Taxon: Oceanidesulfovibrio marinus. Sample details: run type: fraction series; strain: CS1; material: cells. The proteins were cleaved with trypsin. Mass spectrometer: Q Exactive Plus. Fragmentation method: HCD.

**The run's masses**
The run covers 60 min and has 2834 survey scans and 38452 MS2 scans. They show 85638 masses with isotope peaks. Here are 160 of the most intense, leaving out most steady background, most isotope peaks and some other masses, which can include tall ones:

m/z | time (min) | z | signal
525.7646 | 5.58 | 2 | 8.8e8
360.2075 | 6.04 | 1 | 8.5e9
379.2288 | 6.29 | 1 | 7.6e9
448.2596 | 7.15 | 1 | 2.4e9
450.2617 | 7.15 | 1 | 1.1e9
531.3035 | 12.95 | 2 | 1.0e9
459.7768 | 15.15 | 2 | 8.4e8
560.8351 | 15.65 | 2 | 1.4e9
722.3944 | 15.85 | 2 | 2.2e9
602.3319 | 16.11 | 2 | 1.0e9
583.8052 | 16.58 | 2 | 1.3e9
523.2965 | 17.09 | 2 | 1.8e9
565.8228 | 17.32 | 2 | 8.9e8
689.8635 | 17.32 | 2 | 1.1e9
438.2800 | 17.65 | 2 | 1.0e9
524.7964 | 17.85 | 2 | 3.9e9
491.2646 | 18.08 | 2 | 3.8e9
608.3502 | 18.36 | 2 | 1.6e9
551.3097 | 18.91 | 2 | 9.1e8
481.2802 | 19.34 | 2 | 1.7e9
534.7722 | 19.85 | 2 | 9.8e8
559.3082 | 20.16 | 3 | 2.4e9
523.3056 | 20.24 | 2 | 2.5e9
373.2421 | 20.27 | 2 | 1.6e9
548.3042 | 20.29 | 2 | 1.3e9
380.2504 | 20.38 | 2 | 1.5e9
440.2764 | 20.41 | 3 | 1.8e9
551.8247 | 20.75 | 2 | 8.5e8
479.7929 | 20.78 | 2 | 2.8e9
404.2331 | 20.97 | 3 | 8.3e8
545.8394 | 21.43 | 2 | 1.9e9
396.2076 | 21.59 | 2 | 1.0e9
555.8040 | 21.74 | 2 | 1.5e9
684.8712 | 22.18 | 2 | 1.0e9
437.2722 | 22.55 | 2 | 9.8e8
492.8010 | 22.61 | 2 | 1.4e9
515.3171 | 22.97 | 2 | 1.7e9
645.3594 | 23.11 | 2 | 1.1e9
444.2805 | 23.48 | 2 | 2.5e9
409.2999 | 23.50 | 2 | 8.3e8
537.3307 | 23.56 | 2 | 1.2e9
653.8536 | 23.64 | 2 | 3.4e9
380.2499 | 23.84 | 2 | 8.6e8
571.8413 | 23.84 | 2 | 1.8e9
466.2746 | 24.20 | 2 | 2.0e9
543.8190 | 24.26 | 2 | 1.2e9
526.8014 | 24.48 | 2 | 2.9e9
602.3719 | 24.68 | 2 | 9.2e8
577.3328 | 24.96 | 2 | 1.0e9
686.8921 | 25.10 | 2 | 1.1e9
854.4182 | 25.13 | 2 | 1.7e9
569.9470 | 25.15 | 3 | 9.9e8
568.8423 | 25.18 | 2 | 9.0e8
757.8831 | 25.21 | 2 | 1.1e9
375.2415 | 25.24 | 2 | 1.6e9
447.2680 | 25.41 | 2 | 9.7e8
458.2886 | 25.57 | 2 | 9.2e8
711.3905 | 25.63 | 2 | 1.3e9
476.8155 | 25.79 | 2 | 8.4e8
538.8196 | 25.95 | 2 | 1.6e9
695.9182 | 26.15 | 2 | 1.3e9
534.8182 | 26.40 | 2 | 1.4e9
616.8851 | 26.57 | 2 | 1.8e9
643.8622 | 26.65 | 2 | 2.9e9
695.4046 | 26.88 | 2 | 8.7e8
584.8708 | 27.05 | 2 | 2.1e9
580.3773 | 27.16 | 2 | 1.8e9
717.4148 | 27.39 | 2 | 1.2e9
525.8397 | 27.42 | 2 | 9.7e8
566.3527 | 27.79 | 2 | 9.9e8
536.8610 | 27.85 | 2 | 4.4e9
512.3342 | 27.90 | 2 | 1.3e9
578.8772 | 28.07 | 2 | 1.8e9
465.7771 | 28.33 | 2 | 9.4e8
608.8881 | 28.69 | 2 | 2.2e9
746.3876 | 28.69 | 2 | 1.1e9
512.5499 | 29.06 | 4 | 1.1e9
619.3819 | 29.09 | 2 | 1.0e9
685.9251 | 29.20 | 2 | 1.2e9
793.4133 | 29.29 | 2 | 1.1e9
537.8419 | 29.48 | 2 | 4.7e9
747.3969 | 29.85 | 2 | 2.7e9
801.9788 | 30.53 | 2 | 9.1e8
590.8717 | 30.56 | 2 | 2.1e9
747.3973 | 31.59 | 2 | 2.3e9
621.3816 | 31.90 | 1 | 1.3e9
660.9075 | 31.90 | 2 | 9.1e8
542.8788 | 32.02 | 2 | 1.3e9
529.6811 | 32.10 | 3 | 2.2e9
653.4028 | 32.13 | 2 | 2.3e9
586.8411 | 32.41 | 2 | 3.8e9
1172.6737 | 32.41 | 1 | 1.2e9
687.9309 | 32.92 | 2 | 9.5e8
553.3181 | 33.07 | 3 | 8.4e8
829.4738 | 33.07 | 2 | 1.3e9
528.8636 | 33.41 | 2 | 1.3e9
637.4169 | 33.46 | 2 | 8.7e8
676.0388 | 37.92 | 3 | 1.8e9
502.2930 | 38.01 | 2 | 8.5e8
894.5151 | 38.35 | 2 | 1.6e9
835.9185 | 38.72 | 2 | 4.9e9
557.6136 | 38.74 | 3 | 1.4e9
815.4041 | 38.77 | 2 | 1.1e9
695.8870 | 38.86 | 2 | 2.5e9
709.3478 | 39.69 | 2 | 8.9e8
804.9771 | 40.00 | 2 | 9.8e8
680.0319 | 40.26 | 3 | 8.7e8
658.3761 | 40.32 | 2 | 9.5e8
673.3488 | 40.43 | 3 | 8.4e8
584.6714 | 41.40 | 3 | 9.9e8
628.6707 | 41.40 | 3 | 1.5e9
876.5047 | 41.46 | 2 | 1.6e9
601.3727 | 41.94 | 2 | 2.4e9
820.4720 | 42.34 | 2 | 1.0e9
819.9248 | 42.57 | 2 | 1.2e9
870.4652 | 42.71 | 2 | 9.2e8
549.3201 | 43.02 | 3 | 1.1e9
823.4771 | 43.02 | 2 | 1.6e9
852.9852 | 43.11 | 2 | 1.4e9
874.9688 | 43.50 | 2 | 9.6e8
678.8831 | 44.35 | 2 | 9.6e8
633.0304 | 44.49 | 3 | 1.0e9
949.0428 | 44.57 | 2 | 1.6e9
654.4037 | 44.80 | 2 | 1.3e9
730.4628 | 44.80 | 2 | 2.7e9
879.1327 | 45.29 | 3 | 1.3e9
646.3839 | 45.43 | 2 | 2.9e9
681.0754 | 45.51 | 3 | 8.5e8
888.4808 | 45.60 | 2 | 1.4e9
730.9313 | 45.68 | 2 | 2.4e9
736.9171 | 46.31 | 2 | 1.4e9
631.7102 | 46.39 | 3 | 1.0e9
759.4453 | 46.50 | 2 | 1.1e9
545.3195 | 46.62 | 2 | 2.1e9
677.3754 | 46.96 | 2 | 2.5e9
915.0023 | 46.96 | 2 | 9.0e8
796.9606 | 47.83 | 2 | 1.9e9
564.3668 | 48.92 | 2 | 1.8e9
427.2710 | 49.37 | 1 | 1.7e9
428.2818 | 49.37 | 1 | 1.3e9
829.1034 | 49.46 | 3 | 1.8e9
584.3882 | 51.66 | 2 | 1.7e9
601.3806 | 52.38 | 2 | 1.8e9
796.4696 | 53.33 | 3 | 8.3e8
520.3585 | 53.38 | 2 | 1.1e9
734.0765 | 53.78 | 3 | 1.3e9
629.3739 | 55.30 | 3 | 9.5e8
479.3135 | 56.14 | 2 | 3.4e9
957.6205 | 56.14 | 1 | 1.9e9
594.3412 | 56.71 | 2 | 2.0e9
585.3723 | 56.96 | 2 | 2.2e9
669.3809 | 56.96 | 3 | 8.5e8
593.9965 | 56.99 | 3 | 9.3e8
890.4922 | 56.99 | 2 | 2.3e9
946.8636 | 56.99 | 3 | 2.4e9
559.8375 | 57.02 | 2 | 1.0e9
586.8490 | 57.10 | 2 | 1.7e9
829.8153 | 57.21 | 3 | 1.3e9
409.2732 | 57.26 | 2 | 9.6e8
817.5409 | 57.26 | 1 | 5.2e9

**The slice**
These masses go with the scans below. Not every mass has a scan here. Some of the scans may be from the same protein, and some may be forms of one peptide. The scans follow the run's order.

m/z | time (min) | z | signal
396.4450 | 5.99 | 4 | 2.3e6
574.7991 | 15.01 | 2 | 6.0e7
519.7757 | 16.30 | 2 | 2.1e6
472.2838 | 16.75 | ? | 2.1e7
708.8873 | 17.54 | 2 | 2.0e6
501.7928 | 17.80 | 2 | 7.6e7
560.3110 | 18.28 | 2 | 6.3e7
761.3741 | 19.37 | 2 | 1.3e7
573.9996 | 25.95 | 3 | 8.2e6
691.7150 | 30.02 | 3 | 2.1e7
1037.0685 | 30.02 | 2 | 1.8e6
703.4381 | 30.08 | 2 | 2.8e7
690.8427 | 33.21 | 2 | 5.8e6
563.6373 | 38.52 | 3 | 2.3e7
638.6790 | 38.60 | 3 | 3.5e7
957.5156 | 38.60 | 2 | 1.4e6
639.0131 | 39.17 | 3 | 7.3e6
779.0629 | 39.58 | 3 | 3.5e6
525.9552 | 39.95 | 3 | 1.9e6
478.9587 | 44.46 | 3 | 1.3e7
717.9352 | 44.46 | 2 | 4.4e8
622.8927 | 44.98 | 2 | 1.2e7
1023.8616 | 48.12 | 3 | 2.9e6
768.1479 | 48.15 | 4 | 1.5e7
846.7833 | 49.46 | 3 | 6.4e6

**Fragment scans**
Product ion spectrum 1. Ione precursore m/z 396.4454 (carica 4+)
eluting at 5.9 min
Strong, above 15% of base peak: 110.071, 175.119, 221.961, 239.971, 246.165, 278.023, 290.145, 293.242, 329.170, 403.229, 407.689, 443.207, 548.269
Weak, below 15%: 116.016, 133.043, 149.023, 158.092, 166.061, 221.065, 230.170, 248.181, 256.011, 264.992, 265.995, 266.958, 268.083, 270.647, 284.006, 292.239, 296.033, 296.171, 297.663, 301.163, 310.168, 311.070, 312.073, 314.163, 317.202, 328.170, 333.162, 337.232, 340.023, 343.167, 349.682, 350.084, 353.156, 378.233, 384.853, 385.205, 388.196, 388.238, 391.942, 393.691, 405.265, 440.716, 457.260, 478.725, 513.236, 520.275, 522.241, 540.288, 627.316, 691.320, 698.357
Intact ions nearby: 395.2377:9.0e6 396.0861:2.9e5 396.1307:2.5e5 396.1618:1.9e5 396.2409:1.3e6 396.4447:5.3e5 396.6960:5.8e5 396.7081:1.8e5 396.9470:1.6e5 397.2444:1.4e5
Interpreted peaks: 175.119 (y1 +R), 290.145 (y2 +D), 403.229 (y3 +L), 540.288 (y4 +H), 270.647 (y4(2+)), 627.316 (y5 +S), 314.163 (y5(2+)), 698.357 (y6 +A), 349.682 (y6(2+)), 385.205 (y7(2+) +A), 317.202 (b1 +[TMT6plex]-S), 388.238 (b2 +A), 548.269 (b3 +C[Carbamidomethyl]), 343.167 (b4(2+) +H), 407.689 (b5(2+) +E), 443.207 (b6(2+) +A), 478.725 (b7(2+) +A), 522.241 (b8(2+) +S), 158.092 (y1-NH3), 440.716 (y8-H2O(2+)), 513.236 (b8-H2O(2+)), 520.275 (a3), 391.942 (p-H2O(4+)), 110.071 (Imm-H), 133.043 (Imm-C(cam)), 230.170 (tag ion)
Top hit: [TMT6plex]-SAC[Carbamidomethyl]HEAASHLDR, probability 0.99
Protein: NADH-quinone oxidoreductase (nuoG, A0ABX6NFY8)

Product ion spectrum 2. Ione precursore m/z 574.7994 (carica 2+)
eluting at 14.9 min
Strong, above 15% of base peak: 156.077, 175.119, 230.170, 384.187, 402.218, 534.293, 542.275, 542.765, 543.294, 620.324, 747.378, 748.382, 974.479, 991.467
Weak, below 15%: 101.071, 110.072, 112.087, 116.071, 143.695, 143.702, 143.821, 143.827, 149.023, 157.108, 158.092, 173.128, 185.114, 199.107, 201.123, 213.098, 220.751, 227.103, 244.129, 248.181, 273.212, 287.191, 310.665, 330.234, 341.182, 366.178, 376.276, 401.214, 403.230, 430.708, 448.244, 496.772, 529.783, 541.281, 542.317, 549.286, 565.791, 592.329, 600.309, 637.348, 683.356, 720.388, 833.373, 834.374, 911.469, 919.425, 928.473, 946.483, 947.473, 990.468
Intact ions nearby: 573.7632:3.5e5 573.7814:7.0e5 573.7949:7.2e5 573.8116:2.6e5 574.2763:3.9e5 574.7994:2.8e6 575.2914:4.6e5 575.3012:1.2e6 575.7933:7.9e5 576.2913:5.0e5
Interpreted peaks: 175.119 (y1 +R), 401.214 (y3 +PE), 600.309 (y5 +AQ), 747.378 (y6 +F), 287.191 (b1 +[TMT6plex]-G), 402.218 (b2 +D), 549.286 (b3 +F), 620.324 (b4 +A), 748.382 (b5 +Q), 974.479 (b7 +PE), 157.108 (y1-H2O), 158.092 (y1-NH3), 384.187 (y3-NH3), 592.329 (a4), 720.388 (a5), 946.483 (a7), 565.791 (p-H2O(2+)), 199.107 (int PE-CO), 227.103 (int PE), 101.071 (Imm-Q), 112.087 (Imm-R-NH3), 230.170 (tag ion)
Top hit: [TMT6plex]-GDFAQPER, probability 0.99
Protein: DUF1214 domain-containing protein (E8L03_07225, A0ABX6NKZ0)

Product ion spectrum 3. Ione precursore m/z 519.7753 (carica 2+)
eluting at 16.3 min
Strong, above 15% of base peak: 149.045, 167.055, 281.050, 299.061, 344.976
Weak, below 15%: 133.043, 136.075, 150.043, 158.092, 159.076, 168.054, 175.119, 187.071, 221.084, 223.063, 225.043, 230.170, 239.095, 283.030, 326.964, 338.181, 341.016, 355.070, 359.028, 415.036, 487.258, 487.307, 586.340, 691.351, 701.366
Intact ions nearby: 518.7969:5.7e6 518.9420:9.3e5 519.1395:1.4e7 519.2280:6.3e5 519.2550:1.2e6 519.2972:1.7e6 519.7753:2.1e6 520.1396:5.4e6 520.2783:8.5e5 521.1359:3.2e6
Interpreted peaks: 175.119 (y1 +R), 338.181 (y2 +Y), 586.340 (b4), 701.366 (b5 +D), 158.092 (y1-NH3), 136.075 (Imm-Y), 230.170 (tag ion)
Top hit: [TMT6plex]-LDAGDYR, probability 0.90
Protein: RNA-binding protein KhpB (khpB, A0A6P1ZNG0)

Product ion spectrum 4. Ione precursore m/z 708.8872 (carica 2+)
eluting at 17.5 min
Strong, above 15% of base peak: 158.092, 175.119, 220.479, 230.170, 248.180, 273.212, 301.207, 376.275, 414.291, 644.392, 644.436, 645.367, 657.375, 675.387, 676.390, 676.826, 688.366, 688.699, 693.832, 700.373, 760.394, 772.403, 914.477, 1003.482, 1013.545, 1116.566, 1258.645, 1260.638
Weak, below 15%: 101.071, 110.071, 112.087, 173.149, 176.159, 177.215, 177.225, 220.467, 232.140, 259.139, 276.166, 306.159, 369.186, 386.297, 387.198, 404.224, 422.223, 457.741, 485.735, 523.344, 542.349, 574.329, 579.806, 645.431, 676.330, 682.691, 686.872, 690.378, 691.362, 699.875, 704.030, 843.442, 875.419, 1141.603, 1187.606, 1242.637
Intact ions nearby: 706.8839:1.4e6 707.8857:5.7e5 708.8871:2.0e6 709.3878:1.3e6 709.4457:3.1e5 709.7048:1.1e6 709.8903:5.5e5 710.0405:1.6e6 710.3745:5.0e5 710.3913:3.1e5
Interpreted peaks: 175.119 (y1 +R), 276.166 (y2 +T), 404.224 (y3 +Q), 574.329 (y5 +AV), 645.367 (y6 +A), 760.394 (y7 +D), 875.419 (y8 +D), 1003.482 (y9 +Q), 1116.566 (y10 +L), 301.207 (b1 +[TMT6plex]-A), 414.291 (b2 +L), 542.349 (b3 +Q), 657.375 (b4 +D), 772.403 (b5 +D), 843.442 (b6 +A), 914.477 (b7 +A), 1013.545 (b8 +V), 1141.603 (b9 +Q), 158.092 (y1-NH3), 259.139 (y2-NH3), 387.198 (y3-NH3), 273.212 (a1), 386.297 (a2), 699.875 (p-H2O(2+)), 700.373 (p-NH3(2+)), 101.071 (Imm-Q), 112.087 (Imm-R-NH3), 230.170 (tag ion)
Top hit: [TMT6plex]-ALQDDAAVQTR, probability 0.99
Protein: RNA-binding protein KhpB (khpB, A0A6P1ZNG0)

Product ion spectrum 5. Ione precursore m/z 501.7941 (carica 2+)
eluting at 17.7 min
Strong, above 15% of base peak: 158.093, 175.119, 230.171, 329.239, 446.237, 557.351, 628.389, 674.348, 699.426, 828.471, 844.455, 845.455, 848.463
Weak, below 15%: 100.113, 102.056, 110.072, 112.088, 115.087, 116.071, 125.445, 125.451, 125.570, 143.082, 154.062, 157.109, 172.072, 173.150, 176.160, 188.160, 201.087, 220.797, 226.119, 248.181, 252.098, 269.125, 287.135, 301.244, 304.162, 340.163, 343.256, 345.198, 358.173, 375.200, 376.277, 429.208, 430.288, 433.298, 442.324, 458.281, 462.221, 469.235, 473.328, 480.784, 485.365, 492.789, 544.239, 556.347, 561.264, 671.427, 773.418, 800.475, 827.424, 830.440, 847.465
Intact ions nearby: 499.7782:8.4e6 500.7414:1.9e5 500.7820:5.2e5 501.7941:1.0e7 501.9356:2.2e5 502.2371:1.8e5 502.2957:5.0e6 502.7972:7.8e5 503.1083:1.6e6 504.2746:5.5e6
Interpreted peaks: 175.119 (y1 +R), 304.162 (y2 +E), 375.200 (y3 +A), 446.237 (y4 +A), 561.264 (y5 +D), 674.348 (y6 +I), 329.239 (b1 +[TMT6plex]-V), 442.324 (b2 +I), 557.351 (b3 +D), 628.389 (b4 +A), 699.426 (b5 +A), 828.471 (b6 +E), 157.109 (y1-H2O), 158.093 (y1-NH3), 287.135 (y2-NH3), 358.173 (y3-NH3), 429.208 (y4-NH3), 544.239 (y5-NH3), 301.244 (a1), 671.427 (a5), 800.475 (a6), 492.789 (p-H2O(2+)), 115.087 (int AA-CO), 143.082 (int AA), 201.087 (int AE), 102.056 (Imm-E), 112.088 (Imm-R-NH3), 230.171 (tag ion)
Top hit: [TMT6plex]-VIDAAER, probability 0.99
Protein: NADH-quinone oxidoreductase (nuoG, A0ABX6NFY8)

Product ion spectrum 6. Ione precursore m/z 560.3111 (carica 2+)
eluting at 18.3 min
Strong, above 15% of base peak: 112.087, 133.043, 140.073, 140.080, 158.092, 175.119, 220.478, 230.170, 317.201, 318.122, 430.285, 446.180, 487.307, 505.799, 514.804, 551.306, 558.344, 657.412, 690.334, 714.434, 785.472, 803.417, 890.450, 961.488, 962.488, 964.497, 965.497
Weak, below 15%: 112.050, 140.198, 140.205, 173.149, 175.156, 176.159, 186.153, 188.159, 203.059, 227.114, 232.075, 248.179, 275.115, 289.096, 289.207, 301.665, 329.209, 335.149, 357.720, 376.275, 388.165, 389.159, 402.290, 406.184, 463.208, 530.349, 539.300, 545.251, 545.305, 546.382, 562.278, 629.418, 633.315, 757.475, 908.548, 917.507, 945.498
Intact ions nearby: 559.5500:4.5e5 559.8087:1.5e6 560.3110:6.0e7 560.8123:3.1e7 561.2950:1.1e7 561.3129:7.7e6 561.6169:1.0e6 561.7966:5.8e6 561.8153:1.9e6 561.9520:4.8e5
Interpreted peaks: 175.119 (y1 +R), 335.149 (y2 +C[Carbamidomethyl]), 406.184 (y3 +A), 463.208 (y4 +G), 562.278 (y5 +V), 633.315 (y6 +A), 690.334 (y7 +G), 803.417 (y8 +L), 317.201 (b1 +[TMT6plex]-S), 430.285 (b2 +L), 487.307 (b3 +G), 558.344 (b4 +A), 657.412 (b5 +V), 714.434 (b6 +G), 785.472 (b7 +A), 945.498 (b8 +C[Carbamidomethyl]), 158.092 (y1-NH3), 318.122 (y2-NH3), 389.159 (y3-NH3), 446.180 (y4-NH3), 545.251 (y5-NH3), 289.207 (a1), 402.290 (a2), 530.349 (a4), 629.418 (a5), 757.475 (a7), 917.507 (a8), 551.306 (p-H2O(2+)), 232.075 (int AC[Carbamidomethyl]), 289.096 (int GAC[Carbamidomethyl]), 388.165 (int VGAC[Carbamidomethyl]), 112.087 (Imm-R-NH3), 133.043 (Imm-C(cam)), 230.170 (tag ion)
Top hit: [TMT6plex]-SLGAVGAC[Carbamidomethyl]R, probability 0.99
Protein: NADH-quinone oxidoreductase (nuoG, A0ABX6NFY8)

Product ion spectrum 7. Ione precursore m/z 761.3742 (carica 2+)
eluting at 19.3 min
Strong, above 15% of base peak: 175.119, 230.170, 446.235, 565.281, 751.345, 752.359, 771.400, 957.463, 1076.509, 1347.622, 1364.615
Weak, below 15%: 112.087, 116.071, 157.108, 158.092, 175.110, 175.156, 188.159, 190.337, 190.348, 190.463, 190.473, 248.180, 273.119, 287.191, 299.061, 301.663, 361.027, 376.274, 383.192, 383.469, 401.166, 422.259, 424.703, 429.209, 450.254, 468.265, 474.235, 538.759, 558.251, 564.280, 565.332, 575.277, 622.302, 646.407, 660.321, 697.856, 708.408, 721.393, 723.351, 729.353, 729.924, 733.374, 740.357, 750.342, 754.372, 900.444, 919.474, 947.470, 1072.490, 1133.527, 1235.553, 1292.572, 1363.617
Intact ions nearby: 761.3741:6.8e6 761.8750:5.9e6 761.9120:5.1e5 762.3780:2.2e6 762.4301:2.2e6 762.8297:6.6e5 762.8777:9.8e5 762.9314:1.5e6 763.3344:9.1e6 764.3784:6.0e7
Interpreted peaks: 175.119 (y1 +R), 446.235 (y4 +GVD), 575.277 (y5 +E), 771.400 (y7 +PV), 900.444 (y8 +E), 957.463 (y9 +G), 1072.490 (y10 +D), 1235.553 (y11 +Y), 287.191 (b1 +[TMT6plex]-G), 450.254 (b2 +Y), 565.281 (b3 +D), 622.302 (b4 +G), 751.345 (b5 +E), 947.470 (b7 +PV), 1076.509 (b8 +E), 1133.527 (b9 +G), 1347.622 (b11 +VD), 157.108 (y1-H2O), 158.092 (y1-NH3), 273.119 (y2-NH3), 429.209 (y4-NH3), 558.251 (y5-NH3), 754.372 (y7-NH3), 422.259 (a2), 723.351 (a5), 919.474 (a7), 383.192 (int GEPV), 401.166 (int EGVD), 112.087 (Imm-R-NH3), 230.170 (tag ion)
Top hit: [TMT6plex]-GYDGEPVEGVDR, probability 0.99
Protein: DUF1214 domain-containing protein (E8L03_07225, A0ABX6NKZ0)

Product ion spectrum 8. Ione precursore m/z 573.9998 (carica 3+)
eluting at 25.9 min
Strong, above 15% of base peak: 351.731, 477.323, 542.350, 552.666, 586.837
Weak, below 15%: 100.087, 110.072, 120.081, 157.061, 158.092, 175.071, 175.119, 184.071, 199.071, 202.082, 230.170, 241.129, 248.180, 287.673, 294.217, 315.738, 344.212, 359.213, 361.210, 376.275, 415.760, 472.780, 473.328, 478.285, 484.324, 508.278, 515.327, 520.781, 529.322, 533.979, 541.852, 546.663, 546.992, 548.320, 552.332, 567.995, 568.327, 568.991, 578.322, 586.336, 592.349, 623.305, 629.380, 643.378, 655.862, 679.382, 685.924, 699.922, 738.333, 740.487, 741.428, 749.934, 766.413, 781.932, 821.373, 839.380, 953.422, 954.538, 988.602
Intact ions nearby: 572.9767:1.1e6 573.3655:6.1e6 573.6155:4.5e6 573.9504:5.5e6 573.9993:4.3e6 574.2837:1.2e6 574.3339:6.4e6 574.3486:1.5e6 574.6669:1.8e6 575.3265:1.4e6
Interpreted peaks: 175.119 (y1 +R), 548.320 (y4 +IIM[Oxidation]), 294.217 (b1(2+) +[TMT6plex]-K[TMT6plex]), 351.731 (b2(2+) +D), 415.760 (b3(2+) +Q), 472.780 (b4(2+) +N), 529.322 (b5(2+) +L), 586.837 (b6(2+) +D), 643.378 (b7(2+) +I), 699.922 (b8(2+) +I), 158.092 (y1-NH3), 484.324 (y4-CH4SO), 954.538 (y8-CH4SO), 578.322 (b6-NH3(2+)), 552.666 (p-CH4SO(3+)), 567.995 (p-H2O(3+)), 568.327 (p-NH3(3+)), 230.170 (tag ion)
Top hit: [TMT6plex]-K[TMT6plex]DQNLDIIM[Oxidation]R, probability 0.99
Protein: DUF1214 domain-containing protein (E8L03_07225, A0ABX6NKZ0)
Apparently also in the isolation window: [TMT6plex]-MFDDTNSSDTK[TMT6plex], charge 3, m/z 573.62; its peaks: 376.275 (y1), 477.323 (y2), 508.278 (b2), 592.349 (y3), 623.305 (b3), 679.382 (y4), 738.333 (b4), 766.413 (y5), 839.380 (b5), 953.422 (b6)

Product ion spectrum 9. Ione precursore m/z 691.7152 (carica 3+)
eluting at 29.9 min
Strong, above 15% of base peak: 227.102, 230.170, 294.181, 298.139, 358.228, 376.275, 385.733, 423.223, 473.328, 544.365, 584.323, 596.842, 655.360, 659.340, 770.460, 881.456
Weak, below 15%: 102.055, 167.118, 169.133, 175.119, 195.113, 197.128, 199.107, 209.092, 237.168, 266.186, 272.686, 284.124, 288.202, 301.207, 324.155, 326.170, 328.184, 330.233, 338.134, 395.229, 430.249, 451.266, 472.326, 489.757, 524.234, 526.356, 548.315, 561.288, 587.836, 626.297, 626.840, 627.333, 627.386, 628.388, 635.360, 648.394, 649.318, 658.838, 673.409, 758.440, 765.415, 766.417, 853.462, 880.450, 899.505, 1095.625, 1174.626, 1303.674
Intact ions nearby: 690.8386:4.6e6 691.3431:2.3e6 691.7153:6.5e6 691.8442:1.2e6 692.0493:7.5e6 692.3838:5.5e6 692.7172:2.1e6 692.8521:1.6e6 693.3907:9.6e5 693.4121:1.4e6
Interpreted peaks: 376.275 (y1 +K[TMT6plex]), 473.328 (y2 +P), 237.168 (y2(2+)), 544.365 (y3 +A), 272.686 (y3(2+)), 673.409 (y4 +E), 770.460 (y5 +P), 385.733 (y5(2+)), 899.505 (y6 +E), 1095.625 (y8 +PV), 548.315 (y8(2+)), 596.842 (y9(2+) +P), 358.228 (b1 +[TMT6plex]-Q), 584.323 (b3 +PE), 655.360 (b4 +A), 881.456 (b6 +PE), 1174.626 (b9 +PPV), 1303.674 (b10 +E), 526.356 (y3-H2O), 587.836 (y9-H2O(2+)), 330.233 (a1), 853.462 (a6), 167.118 (int PP-CO), 169.133 (int PV-CO), 195.113 (int PP), 197.128 (int PV), 199.107 (int PE-CO), 209.092 (int PE-H2O), 227.102 (int PE), 294.181 (int PPV), 298.139 (int PEA), 324.155 (int PEP), 326.170 (int PVE), 423.223 (int EPPV), 524.234 (int PEAPE), 649.318 (int PEPPVE), 102.055 (Imm-E), 230.170 (tag ion)
Top hit: [TMT6plex]-QPEAPEPPVEPEAPK[TMT6plex], probability 0.99
Protein: RNA-binding protein KhpB (khpB, A0A6P1ZNG0)

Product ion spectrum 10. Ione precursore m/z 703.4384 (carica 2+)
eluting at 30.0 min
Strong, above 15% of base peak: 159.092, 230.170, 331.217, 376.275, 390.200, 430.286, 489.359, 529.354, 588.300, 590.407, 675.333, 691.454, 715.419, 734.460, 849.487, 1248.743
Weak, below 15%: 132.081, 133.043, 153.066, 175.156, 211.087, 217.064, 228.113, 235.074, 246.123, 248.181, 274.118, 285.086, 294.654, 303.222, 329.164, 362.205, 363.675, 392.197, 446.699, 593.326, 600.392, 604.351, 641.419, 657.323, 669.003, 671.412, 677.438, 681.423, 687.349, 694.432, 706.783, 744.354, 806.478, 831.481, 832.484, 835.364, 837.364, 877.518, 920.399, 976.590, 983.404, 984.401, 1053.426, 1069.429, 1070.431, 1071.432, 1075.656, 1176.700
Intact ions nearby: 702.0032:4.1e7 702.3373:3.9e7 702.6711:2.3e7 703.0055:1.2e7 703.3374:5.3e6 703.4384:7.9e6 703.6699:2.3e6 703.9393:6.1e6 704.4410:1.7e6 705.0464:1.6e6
Interpreted peaks: 376.275 (y1 +K[TMT6plex]), 489.359 (y2 +L), 590.407 (y3 +T), 691.454 (y4 +T), 806.478 (y5 +D), 877.518 (y6 +A), 976.590 (y7 +V), 1075.656 (y8 +V), 331.217 (b1 +[TMT6plex]-T), 430.286 (b2 +V), 529.354 (b3 +V), 600.392 (b4 +A), 715.419 (b5 +D), 303.222 (a1), 694.432 (p-H2O(2+)), 230.170 (tag ion)
Top hit: [TMT6plex]-TVVADTTLK[TMT6plex], probability 0.99
Protein: DUF1214 domain-containing protein (E8L03_07225, A0ABX6NKZ0)

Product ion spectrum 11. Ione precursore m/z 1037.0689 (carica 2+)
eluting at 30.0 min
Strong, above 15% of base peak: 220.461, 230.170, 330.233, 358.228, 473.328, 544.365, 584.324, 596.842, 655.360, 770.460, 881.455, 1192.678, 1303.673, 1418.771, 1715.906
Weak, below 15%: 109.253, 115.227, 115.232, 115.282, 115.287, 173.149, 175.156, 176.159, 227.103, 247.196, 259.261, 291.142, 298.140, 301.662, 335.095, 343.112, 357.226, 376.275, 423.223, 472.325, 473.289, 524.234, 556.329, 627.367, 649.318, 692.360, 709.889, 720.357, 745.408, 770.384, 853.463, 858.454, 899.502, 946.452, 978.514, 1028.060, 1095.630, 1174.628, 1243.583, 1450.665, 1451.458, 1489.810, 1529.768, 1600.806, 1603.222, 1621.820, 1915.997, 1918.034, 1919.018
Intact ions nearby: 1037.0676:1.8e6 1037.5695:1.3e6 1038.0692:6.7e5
The same neutral mass as scan 9, in a different charge state and at about the same time. Shared peaks include that scan's b10, y1, y2, y3, y5, y6, y8 and y9(2+).
Interpreted peaks: 376.275 (y1 +K[TMT6plex]), 473.328 (y2 +P), 544.365 (y3 +A), 770.460 (y5 +PE), 899.502 (y6 +E), 1095.630 (y8 +PV), 1192.678 (y9 +P), 596.842 (y9(2+)), 1418.771 (y11 +PE), 709.889 (y11(2+)), 1489.810 (y12 +A), 745.408 (y12(2+)), 1715.906 (y14 +PE), 858.454 (y14(2+)), 358.228 (b1 +[TMT6plex]-Q), 584.324 (b3 +PE), 655.360 (b4 +A), 881.455 (b6 +PE), 978.514 (b7 +P), 1174.628 (b9 +PV), 1303.673 (b10 +E), 1529.768 (b12 +PE), 1600.806 (b13 +A), 330.233 (a1), 556.329 (a3), 627.367 (a4), 853.463 (a6), 1028.060 (p-H2O(2+)), 227.103 (int PE), 298.140 (int PEA), 423.223 (int EPPV), 524.234 (int PEAPE), 649.318 (int PEPPVE), 230.170 (tag ion)
Top hit: [TMT6plex]-QPEAPEPPVEPEAPK[TMT6plex], probability 0.99
Protein: RNA-binding protein KhpB (khpB, A0A6P1ZNG0)

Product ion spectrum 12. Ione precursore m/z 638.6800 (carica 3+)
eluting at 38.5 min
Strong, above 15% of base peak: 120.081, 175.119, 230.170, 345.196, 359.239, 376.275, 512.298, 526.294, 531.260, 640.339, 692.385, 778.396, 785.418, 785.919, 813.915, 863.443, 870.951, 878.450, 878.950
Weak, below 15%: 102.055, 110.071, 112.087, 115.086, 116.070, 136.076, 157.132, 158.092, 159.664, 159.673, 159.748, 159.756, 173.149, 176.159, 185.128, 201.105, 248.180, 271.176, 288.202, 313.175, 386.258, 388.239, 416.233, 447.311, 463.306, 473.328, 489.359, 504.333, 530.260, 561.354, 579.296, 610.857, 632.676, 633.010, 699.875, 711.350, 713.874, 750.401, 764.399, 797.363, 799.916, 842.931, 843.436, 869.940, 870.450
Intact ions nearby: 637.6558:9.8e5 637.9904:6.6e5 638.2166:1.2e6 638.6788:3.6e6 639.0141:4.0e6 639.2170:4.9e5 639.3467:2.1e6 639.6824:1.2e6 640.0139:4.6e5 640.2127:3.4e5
Interpreted peaks: 175.119 (y1 +R), 288.202 (y2 +L), 359.239 (y3 +A), 863.443 (y7), 610.857 (y8(2+) +K[TMT6plex]), 692.385 (y9(2+) +Y), 785.418 (y11(2+) +AD), 345.196 (b1 +[TMT6plex]-D), 416.233 (b2 +A), 531.260 (b3 +D), 526.294 (b5(2+) +YK[TMT6plex]), 640.339 (b7(2+) +PM), 713.874 (b8(2+) +F), 778.396 (b9(2+) +E), 813.915 (b10(2+) +A), 870.450 (b11(2+) +L), 158.092 (y1-NH3), 271.176 (y2-NH3), 388.239 (a2), 632.676 (p-H2O(3+)), 157.132 (int AL-CO), 185.128 (int AL), 102.055 (Imm-E), 112.087 (Imm-R-NH3), 120.081 (Imm-F), 136.076 (Imm-Y), 230.170 (tag ion), 633.010 (p-H2O(3+)+i), 785.919 (y11(2+)+i), 870.951 (b11(2+)+i)
Top hit: [TMT6plex]-DADYK[TMT6plex]PMFEALR, probability 0.99
Protein: CpsD/CapB family tyrosine-protein kinase (DQK91_16275, A0A6P1ZEB1)

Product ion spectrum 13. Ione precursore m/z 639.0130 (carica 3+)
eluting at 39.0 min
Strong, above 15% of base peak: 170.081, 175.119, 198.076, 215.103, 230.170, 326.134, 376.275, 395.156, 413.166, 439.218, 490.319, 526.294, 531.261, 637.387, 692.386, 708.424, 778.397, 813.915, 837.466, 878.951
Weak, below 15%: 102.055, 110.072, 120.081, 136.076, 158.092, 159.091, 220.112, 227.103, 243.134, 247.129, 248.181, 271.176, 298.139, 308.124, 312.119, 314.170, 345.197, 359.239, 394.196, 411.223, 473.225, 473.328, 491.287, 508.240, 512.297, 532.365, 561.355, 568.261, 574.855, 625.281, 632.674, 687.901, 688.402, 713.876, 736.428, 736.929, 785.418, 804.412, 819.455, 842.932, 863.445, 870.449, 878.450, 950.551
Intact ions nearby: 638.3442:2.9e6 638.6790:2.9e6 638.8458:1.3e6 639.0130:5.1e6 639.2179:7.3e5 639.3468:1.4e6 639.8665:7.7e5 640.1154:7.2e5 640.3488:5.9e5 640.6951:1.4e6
Interpreted peaks: 175.119 (y1 +R), 359.239 (y3 +AL), 863.445 (y7), 692.386 (y9(2+) +YK[TMT6plex]), 785.418 (y11(2+) +AD), 345.197 (b1 +[TMT6plex]-D), 531.261 (b3 +AD), 526.294 (b5(2+) +YK[TMT6plex]), 713.876 (b8(2+) +PMF), 778.397 (b9(2+) +E), 813.915 (b10(2+) +A), 870.449 (b11(2+) +L), 158.092 (y1-NH3), 271.176 (y2-NH3), 632.674 (p-H2O(3+)), 314.170 (int EAL), 102.055 (Imm-E), 120.081 (Imm-F), 136.076 (Imm-Y), 230.170 (tag ion)
Top hit: [TMT6plex]-DADYK[TMT6plex]PMFEALR picked at isotope +1, probability 0.99
Protein: CpsD/CapB family tyrosine-protein kinase (DQK91_16275, A0A6P1ZEB1)

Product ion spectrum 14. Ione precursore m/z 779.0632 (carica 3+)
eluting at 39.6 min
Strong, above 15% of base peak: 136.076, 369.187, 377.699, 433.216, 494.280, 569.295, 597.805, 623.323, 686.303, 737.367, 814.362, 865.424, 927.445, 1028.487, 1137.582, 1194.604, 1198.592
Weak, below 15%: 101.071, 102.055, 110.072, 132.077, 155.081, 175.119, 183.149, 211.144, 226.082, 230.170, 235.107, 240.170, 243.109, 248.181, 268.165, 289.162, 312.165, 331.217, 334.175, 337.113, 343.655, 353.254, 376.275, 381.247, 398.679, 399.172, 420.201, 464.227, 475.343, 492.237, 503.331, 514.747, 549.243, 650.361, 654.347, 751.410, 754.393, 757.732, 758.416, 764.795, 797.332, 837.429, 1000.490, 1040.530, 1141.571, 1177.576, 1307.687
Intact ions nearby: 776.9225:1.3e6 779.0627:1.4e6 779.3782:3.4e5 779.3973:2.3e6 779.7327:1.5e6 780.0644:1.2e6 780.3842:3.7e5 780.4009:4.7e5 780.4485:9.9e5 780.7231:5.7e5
Interpreted peaks: 175.119 (y1 +R), 289.162 (y2 +N), 420.201 (y3 +M), 549.243 (y4 +E), 686.303 (y5 +H), 343.655 (y5(2+)), 814.362 (y6 +Q), 927.445 (y7 +I), 464.227 (y7(2+)), 1040.530 (y8 +L), 1137.582 (y9 +P), 569.295 (y9(2+)), 1194.604 (y10 +G), 597.805 (y10(2+)), 1307.687 (y11 +L), 654.347 (y11(2+)), 331.217 (b1 +[TMT6plex]-T), 494.280 (b2 +Y), 623.323 (b3 +E), 737.367 (b4 +N), 865.424 (b5 +Q), 1028.487 (b6 +Y), 1141.571 (b7 +L), 1198.592 (b8 +G), 797.332 (y6-NH3), 398.679 (y6-H2O(2+)), 399.172 (y6-NH3(2+)), 1177.576 (y10-NH3), 837.429 (a5), 1000.490 (a6), 155.081 (int GP), 183.149 (int PL-CO), 211.144 (int PL), 243.109 (int NQ), 268.165 (int LGP), 334.175 (int YLG), 381.247 (int LGPL), 101.071 (Imm-Q), 102.055 (Imm-E), 110.072 (Imm-H), 136.076 (Imm-Y), 230.170 (tag ion)
Top hit: [TMT6plex]-TYENQYLGPLIQHEMNR, probability 0.99
Protein: NADH-quinone oxidoreductase (nuoG, A0ABX6NFY8)

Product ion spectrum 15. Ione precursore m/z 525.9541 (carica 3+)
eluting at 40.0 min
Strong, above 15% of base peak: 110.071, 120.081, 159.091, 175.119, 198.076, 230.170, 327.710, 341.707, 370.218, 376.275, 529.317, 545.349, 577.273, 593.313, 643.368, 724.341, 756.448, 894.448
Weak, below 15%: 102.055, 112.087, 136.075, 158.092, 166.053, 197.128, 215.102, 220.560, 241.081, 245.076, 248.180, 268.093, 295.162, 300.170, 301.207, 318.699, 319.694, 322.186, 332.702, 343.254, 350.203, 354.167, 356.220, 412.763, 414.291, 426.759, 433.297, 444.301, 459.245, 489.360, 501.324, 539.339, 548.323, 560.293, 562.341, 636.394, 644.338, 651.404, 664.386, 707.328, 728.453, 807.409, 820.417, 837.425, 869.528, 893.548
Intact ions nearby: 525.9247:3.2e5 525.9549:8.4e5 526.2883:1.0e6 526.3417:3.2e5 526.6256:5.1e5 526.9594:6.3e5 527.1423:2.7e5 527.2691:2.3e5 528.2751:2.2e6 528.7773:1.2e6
Interpreted peaks: 175.119 (y1 +R), 577.273 (y4 +SWE), 724.341 (y5 +F), 837.425 (y6 +L), 894.448 (y7 +G), 343.254 (b1 +[TMT6plex]-L), 444.301 (b2 +T), 545.349 (b3 +T), 341.707 (b4(2+) +H), 370.218 (b5(2+) +G), 426.759 (b6(2+) +L), 158.092 (y1-NH3), 332.702 (b4-H2O(2+)), 102.055 (Imm-E), 110.071 (Imm-H), 112.087 (Imm-R-NH3), 120.081 (Imm-F), 159.091 (Imm-W), 230.170 (tag ion)
Top hit: [TMT6plex]-LTTHGLFSWER, probability 0.99
Protein: HhH-GPD domain-containing protein (E8L03_16755, A0ABX6NLH2)

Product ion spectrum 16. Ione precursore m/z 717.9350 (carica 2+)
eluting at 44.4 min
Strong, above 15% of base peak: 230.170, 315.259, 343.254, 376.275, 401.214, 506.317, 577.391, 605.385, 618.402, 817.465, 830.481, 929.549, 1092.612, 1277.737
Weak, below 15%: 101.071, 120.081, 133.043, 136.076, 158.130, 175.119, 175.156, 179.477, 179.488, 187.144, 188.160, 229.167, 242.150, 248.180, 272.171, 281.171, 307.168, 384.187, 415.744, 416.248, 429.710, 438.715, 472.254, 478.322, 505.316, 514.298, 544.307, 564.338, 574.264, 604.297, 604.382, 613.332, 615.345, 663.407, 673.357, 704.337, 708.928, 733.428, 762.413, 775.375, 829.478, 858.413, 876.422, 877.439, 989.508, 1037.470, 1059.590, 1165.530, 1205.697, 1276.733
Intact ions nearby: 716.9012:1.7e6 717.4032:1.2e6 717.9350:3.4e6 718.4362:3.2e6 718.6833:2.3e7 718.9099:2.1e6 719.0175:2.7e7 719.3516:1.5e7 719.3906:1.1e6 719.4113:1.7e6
Interpreted peaks: 376.275 (y1 +K[TMT6plex]), 505.316 (y2 +E), 618.402 (y3 +L), 733.428 (y4 +D), 830.481 (y5 +P), 415.744 (y5(2+)), 929.549 (y6 +V), 1092.612 (y7 +Y), 343.254 (b1 +[TMT6plex]-I), 506.317 (b2 +Y), 605.385 (b3 +V), 817.465 (b5 +PD), 1059.590 (b7 +LE), 315.259 (a1), 478.322 (a2), 577.391 (a3), 708.928 (p-H2O(2+)), 136.076 (Imm-Y), 230.170 (tag ion), 416.248 (y5(2+)+i)
Top hit: [TMT6plex]-IYVPDLEK[TMT6plex], probability 0.99
Protein: DUF1214 domain-containing protein (E8L03_07225, A0ABX6NKZ0)
Apparently also in the isolation window: [TMT6plex]-WQC[Carbamidomethyl]ATIQC[Carbamidomethyl]DFTLPER, charge 3, m/z 718.68; its peaks: 175.119 (y1), 401.214 (y3), 514.298 (y4), 544.307 (b2), 615.345 (y5), 704.337 (b3), 762.413 (y6), 775.375 (b4), 876.422 (b5), 877.439 (y7), 989.508 (b6), 1037.470 (y8), 1165.530 (y9)

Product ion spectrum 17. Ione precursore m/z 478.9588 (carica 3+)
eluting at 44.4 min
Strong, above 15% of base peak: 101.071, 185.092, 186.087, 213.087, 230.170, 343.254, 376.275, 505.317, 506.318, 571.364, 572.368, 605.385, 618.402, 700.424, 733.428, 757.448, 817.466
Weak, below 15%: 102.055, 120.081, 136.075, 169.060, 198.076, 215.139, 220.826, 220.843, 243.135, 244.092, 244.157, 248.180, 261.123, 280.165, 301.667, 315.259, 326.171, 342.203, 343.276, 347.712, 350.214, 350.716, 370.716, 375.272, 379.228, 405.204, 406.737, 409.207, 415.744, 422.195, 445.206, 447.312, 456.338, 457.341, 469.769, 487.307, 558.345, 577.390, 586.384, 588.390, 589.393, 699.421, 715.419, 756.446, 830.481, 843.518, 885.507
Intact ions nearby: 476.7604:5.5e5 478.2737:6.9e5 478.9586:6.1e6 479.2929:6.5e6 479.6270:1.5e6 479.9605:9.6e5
Same neutral mass as scan 16, at another charge and at about the same time. Recurring here: that scan's b3, b5, y1, y2, y3, y4, y5 and y5(2+).
Interpreted peaks: 376.275 (y1 +K[TMT6plex]), 505.317 (y2 +E), 618.402 (y3 +L), 733.428 (y4 +D), 830.481 (y5 +P), 415.744 (y5(2+)), 343.254 (b1 +[TMT6plex]-I), 506.318 (b2 +Y), 605.385 (b3 +V), 817.466 (b5 +PD), 487.307 (y2-H2O), 244.157 (y2-H2O(2+)), 715.419 (y4-H2O), 406.737 (y5-H2O(2+)), 315.259 (a1), 577.390 (a3), 185.092 (int PD-CO), 213.087 (int PD), 215.139 (int LE-CO), 243.135 (int LE), 326.171 (int PDL), 102.055 (Imm-E), 136.075 (Imm-Y), 230.170 (tag ion)
Top hit: [TMT6plex]-IYVPDLEK[TMT6plex], probability 0.99
Protein: DUF1214 domain-containing protein (E8L03_07225, A0ABX6NKZ0)

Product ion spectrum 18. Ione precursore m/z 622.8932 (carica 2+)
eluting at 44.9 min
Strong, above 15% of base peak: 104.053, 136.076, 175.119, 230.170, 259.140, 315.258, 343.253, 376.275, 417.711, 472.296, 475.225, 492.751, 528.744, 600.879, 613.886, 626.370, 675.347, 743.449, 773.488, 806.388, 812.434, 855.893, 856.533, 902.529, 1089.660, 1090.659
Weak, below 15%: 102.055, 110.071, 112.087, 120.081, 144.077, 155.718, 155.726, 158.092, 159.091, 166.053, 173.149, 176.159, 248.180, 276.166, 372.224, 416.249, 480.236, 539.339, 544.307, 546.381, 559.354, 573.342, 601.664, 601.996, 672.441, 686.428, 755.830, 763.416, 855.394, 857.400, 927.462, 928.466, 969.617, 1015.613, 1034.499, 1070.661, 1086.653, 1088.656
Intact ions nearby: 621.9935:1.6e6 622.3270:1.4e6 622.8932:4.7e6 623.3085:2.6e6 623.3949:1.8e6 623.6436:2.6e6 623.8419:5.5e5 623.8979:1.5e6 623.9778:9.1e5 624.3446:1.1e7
Interpreted peaks: 175.119 (y1 +R), 276.166 (y2 +T), 559.354 (y5 +GLI), 672.441 (y6 +L), 773.488 (y7 +T), 902.529 (y8 +E), 343.253 (b1 +[TMT6plex]-L), 472.296 (b2 +E), 573.342 (b3 +T), 686.428 (b4 +L), 743.449 (b5 +G), 856.533 (b6 +L), 969.617 (b7 +I), 1070.661 (b8 +T), 158.092 (y1-NH3), 259.140 (y2-NH3), 372.224 (y3-NH3), 315.258 (a1), 613.886 (p-H2O(2+)), 102.055 (Imm-E), 112.087 (Imm-R-NH3), 230.170 (tag ion)
Top hit: [TMT6plex]-LETLGLITR, probability 0.99
Protein: Uncharacterized protein (DQK91_06440, A0A6P1ZLH9)

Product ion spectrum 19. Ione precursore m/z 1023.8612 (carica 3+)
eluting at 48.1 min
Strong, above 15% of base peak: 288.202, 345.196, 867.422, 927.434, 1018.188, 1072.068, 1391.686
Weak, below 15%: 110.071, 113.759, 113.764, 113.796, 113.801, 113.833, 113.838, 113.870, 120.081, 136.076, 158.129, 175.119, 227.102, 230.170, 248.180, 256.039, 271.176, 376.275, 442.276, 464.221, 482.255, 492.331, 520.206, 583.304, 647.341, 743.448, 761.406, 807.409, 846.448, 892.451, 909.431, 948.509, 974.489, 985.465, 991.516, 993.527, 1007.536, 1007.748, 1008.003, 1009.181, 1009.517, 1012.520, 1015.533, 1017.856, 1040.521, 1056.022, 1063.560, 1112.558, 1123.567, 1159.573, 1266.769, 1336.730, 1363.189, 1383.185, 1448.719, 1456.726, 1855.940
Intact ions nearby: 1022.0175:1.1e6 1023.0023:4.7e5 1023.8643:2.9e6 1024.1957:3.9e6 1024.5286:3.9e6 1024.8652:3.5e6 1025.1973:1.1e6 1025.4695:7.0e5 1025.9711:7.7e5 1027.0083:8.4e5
Interpreted peaks: 175.119 (y1 +R), 288.202 (y2 +L), 846.448 (y7), 1336.730 (y11), 1015.533 (y17(2+)), 1072.068 (y18(2+) +I), 1363.189 (y23(2+)), 345.196 (b1 +[TMT6plex]-D), 482.255 (b2 +H), 583.304 (b3 +T), 927.434 (b6 +QTD), 464.221 (b6(2+)), 1040.521 (b7 +I), 647.341 (b9(2+) +PR), 867.422 (b13(2+)), 974.489 (b15(2+) +TL), 1056.022 (b16(2+) +Y), 1112.558 (b17(2+) +I), 1391.686 (b22(2+)), 271.176 (y2-NH3), 1063.560 (y18-NH3(2+)), 909.431 (b6-H2O), 1012.520 (a7), 1017.856 (p-H2O(3+)), 1018.188 (p-NH3(3+)), 110.071 (Imm-H), 136.076 (Imm-Y), 230.170 (tag ion)
Top hit: [TMT6plex]-DHTQTDIPRPNNDTLYIGC[Carbamidomethyl]LLDLR, probability 0.99
Protein: DUF1214 domain-containing protein (E8L03_07225, A0ABX6NKZ0)

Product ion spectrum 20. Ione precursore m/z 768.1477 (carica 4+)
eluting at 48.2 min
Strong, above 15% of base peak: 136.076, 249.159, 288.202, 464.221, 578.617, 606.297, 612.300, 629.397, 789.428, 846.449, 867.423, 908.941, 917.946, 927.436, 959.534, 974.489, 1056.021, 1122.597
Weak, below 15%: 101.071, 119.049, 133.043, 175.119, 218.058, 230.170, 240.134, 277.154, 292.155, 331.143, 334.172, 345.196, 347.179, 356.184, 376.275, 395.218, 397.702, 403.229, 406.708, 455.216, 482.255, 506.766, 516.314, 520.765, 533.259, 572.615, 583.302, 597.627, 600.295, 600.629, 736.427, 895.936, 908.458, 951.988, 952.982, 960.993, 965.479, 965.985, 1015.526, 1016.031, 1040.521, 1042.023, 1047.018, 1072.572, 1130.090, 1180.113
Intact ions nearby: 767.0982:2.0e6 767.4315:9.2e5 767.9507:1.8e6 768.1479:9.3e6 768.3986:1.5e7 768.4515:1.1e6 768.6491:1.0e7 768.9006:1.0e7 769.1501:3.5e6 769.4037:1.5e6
The same neutral mass as scan 19, in a different charge state and at about the same time. Shared peaks include scan 19's b7, b13(2+), b15(2+), b16(2+), y1, y2, y7 and y17(2+).
Interpreted peaks: 175.119 (y1 +R), 288.202 (y2 +L), 403.229 (y3 +D), 516.314 (y4 +L), 629.397 (y5 +L), 789.428 (y6 +C[Carbamidomethyl]), 395.218 (y6(2+)), 846.449 (y7 +G), 959.534 (y8 +I), 1122.597 (y9 +Y), 1015.526 (y17(2+)), 1180.113 (y20(2+) +TDI), 345.196 (b1 +[TMT6plex]-D), 482.255 (b2 +H), 583.302 (b3 +T), 292.155 (b3(2+)), 356.184 (b4(2+) +Q), 406.708 (b5(2+) +T), 927.436 (b6 +D), 464.221 (b6(2+)), 1040.521 (b7 +I), 520.765 (b7(2+)), 867.423 (b13(2+)), 578.617 (b13(3+)), 917.946 (b14(2+) +T), 612.300 (b14(3+)), 974.489 (b15(2+) +L), 1056.021 (b16(2+) +Y), 347.179 (b4-H2O(2+)), 397.702 (b5-H2O(2+)), 455.216 (b6-H2O(2+)), 908.941 (b14-H2O(2+)), 965.479 (b15-H2O(2+)), 1047.018 (b16-H2O(2+)), 218.058 (int GC[Carbamidomethyl]), 249.159 (int LY-CO), 277.154 (int LY), 331.143 (int IGC[Carbamidomethyl]), 101.071 (Imm-Q), 133.043 (Imm-C(cam)), 136.076 (Imm-Y), 230.170 (tag ion), 965.985 (b15-H2O(2+)+i), 1016.031 (y17(2+)+i)
Top hit: [TMT6plex]-DHTQTDIPRPNNDTLYIGC[Carbamidomethyl]LLDLR, probability 0.99
Protein: DUF1214 domain-containing protein (E8L03_07225, A0ABX6NKZ0)

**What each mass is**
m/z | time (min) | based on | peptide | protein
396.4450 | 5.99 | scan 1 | [TMT6plex]-SAC[Carbamidomethyl]HEAASHLDR | nuoG
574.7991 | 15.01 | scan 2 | [TMT6plex]-GDFAQPER | DUF1214 domain-containing protein (A0ABX6NKZ0)
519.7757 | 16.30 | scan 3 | [TMT6plex]-LDAGDYR | khpB
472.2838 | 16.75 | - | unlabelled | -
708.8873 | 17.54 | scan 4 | [TMT6plex]-ALQDDAAVQTR | khpB
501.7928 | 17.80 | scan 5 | [TMT6plex]-VIDAAER | nuoG
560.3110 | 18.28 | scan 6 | [TMT6plex]-SLGAVGAC[Carbamidomethyl]R | nuoG
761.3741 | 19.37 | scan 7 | [TMT6plex]-GYDGEPVEGVDR | DUF1214 domain-containing protein (A0ABX6NKZ0)
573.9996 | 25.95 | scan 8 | [TMT6plex]-K[TMT6plex]DQNLDIIM[Oxidation]R | DUF1214 domain-containing protein (A0ABX6NKZ0)
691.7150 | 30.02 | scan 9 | [TMT6plex]-QPEAPEPPVEPEAPK[TMT6plex] | khpB
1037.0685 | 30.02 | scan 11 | [TMT6plex]-QPEAPEPPVEPEAPK[TMT6plex] | khpB
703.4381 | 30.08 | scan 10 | [TMT6plex]-TVVADTTLK[TMT6plex] | DUF1214 domain-containing protein (A0ABX6NKZ0)
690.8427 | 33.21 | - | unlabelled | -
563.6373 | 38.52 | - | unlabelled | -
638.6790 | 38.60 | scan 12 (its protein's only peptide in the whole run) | [TMT6plex]-DADYK[TMT6plex]PMFEALR | CpsD/CapB family tyrosine-protein kinase (A0A6P1ZEB1) (rests on one peptide)
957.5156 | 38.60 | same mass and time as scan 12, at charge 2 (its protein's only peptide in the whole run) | [TMT6plex]-DADYK[TMT6plex]PMFEALR | CpsD/CapB family tyrosine-protein kinase (A0A6P1ZEB1) (rests on one peptide)
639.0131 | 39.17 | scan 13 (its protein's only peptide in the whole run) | [TMT6plex]-DADYK[TMT6plex]PMFEALR picked at isotope +1 | CpsD/CapB family tyrosine-protein kinase (A0A6P1ZEB1) (rests on one peptide)
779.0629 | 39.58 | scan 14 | [TMT6plex]-TYENQYLGPLIQHEMNR | nuoG
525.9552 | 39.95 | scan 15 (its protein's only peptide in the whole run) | [TMT6plex]-LTTHGLFSWER | HhH-GPD domain-containing protein (A0ABX6NLH2) (rests on one peptide)
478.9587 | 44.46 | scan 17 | [TMT6plex]-IYVPDLEK[TMT6plex] | DUF1214 domain-containing protein (A0ABX6NKZ0)
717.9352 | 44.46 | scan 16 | [TMT6plex]-IYVPDLEK[TMT6plex] | DUF1214 domain-containing protein (A0ABX6NKZ0)
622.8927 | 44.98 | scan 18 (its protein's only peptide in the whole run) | [TMT6plex]-LETLGLITR | Uncharacterized protein (A0A6P1ZLH9) (rests on one peptide)
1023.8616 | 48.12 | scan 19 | [TMT6plex]-DHTQTDIPRPNNDTLYIGC[Carbamidomethyl]LLDLR | DUF1214 domain-containing protein (A0ABX6NKZ0)
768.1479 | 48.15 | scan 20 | [TMT6plex]-DHTQTDIPRPNNDTLYIGC[Carbamidomethyl]LLDLR | DUF1214 domain-containing protein (A0ABX6NKZ0)
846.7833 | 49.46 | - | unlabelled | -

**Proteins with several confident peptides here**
- Scans 1, 5, 6 and 14: 4 peptides of NADH-quinone oxidoreductase (nuoG, A0ABX6NFY8). These scans cover residues 20-26, 39-47, 132-148 and 349-360 of its 850 residues.
- Scans 2, 7, 8, 10, 16, 17, 19 and 20: 6 peptides of DUF1214 domain-containing protein (E8L03_07225, A0ABX6NKZ0). These scans cover residues 17-49, 85-92, 102-113 and 385-402 of its 415 residues.
- Scans 3, 4, 9 and 11: 3 peptides of RNA-binding protein KhpB (khpB, A0A6P1ZNG0). These scans cover residues 140-146, 187-197 and 376-390 of its 420 residues.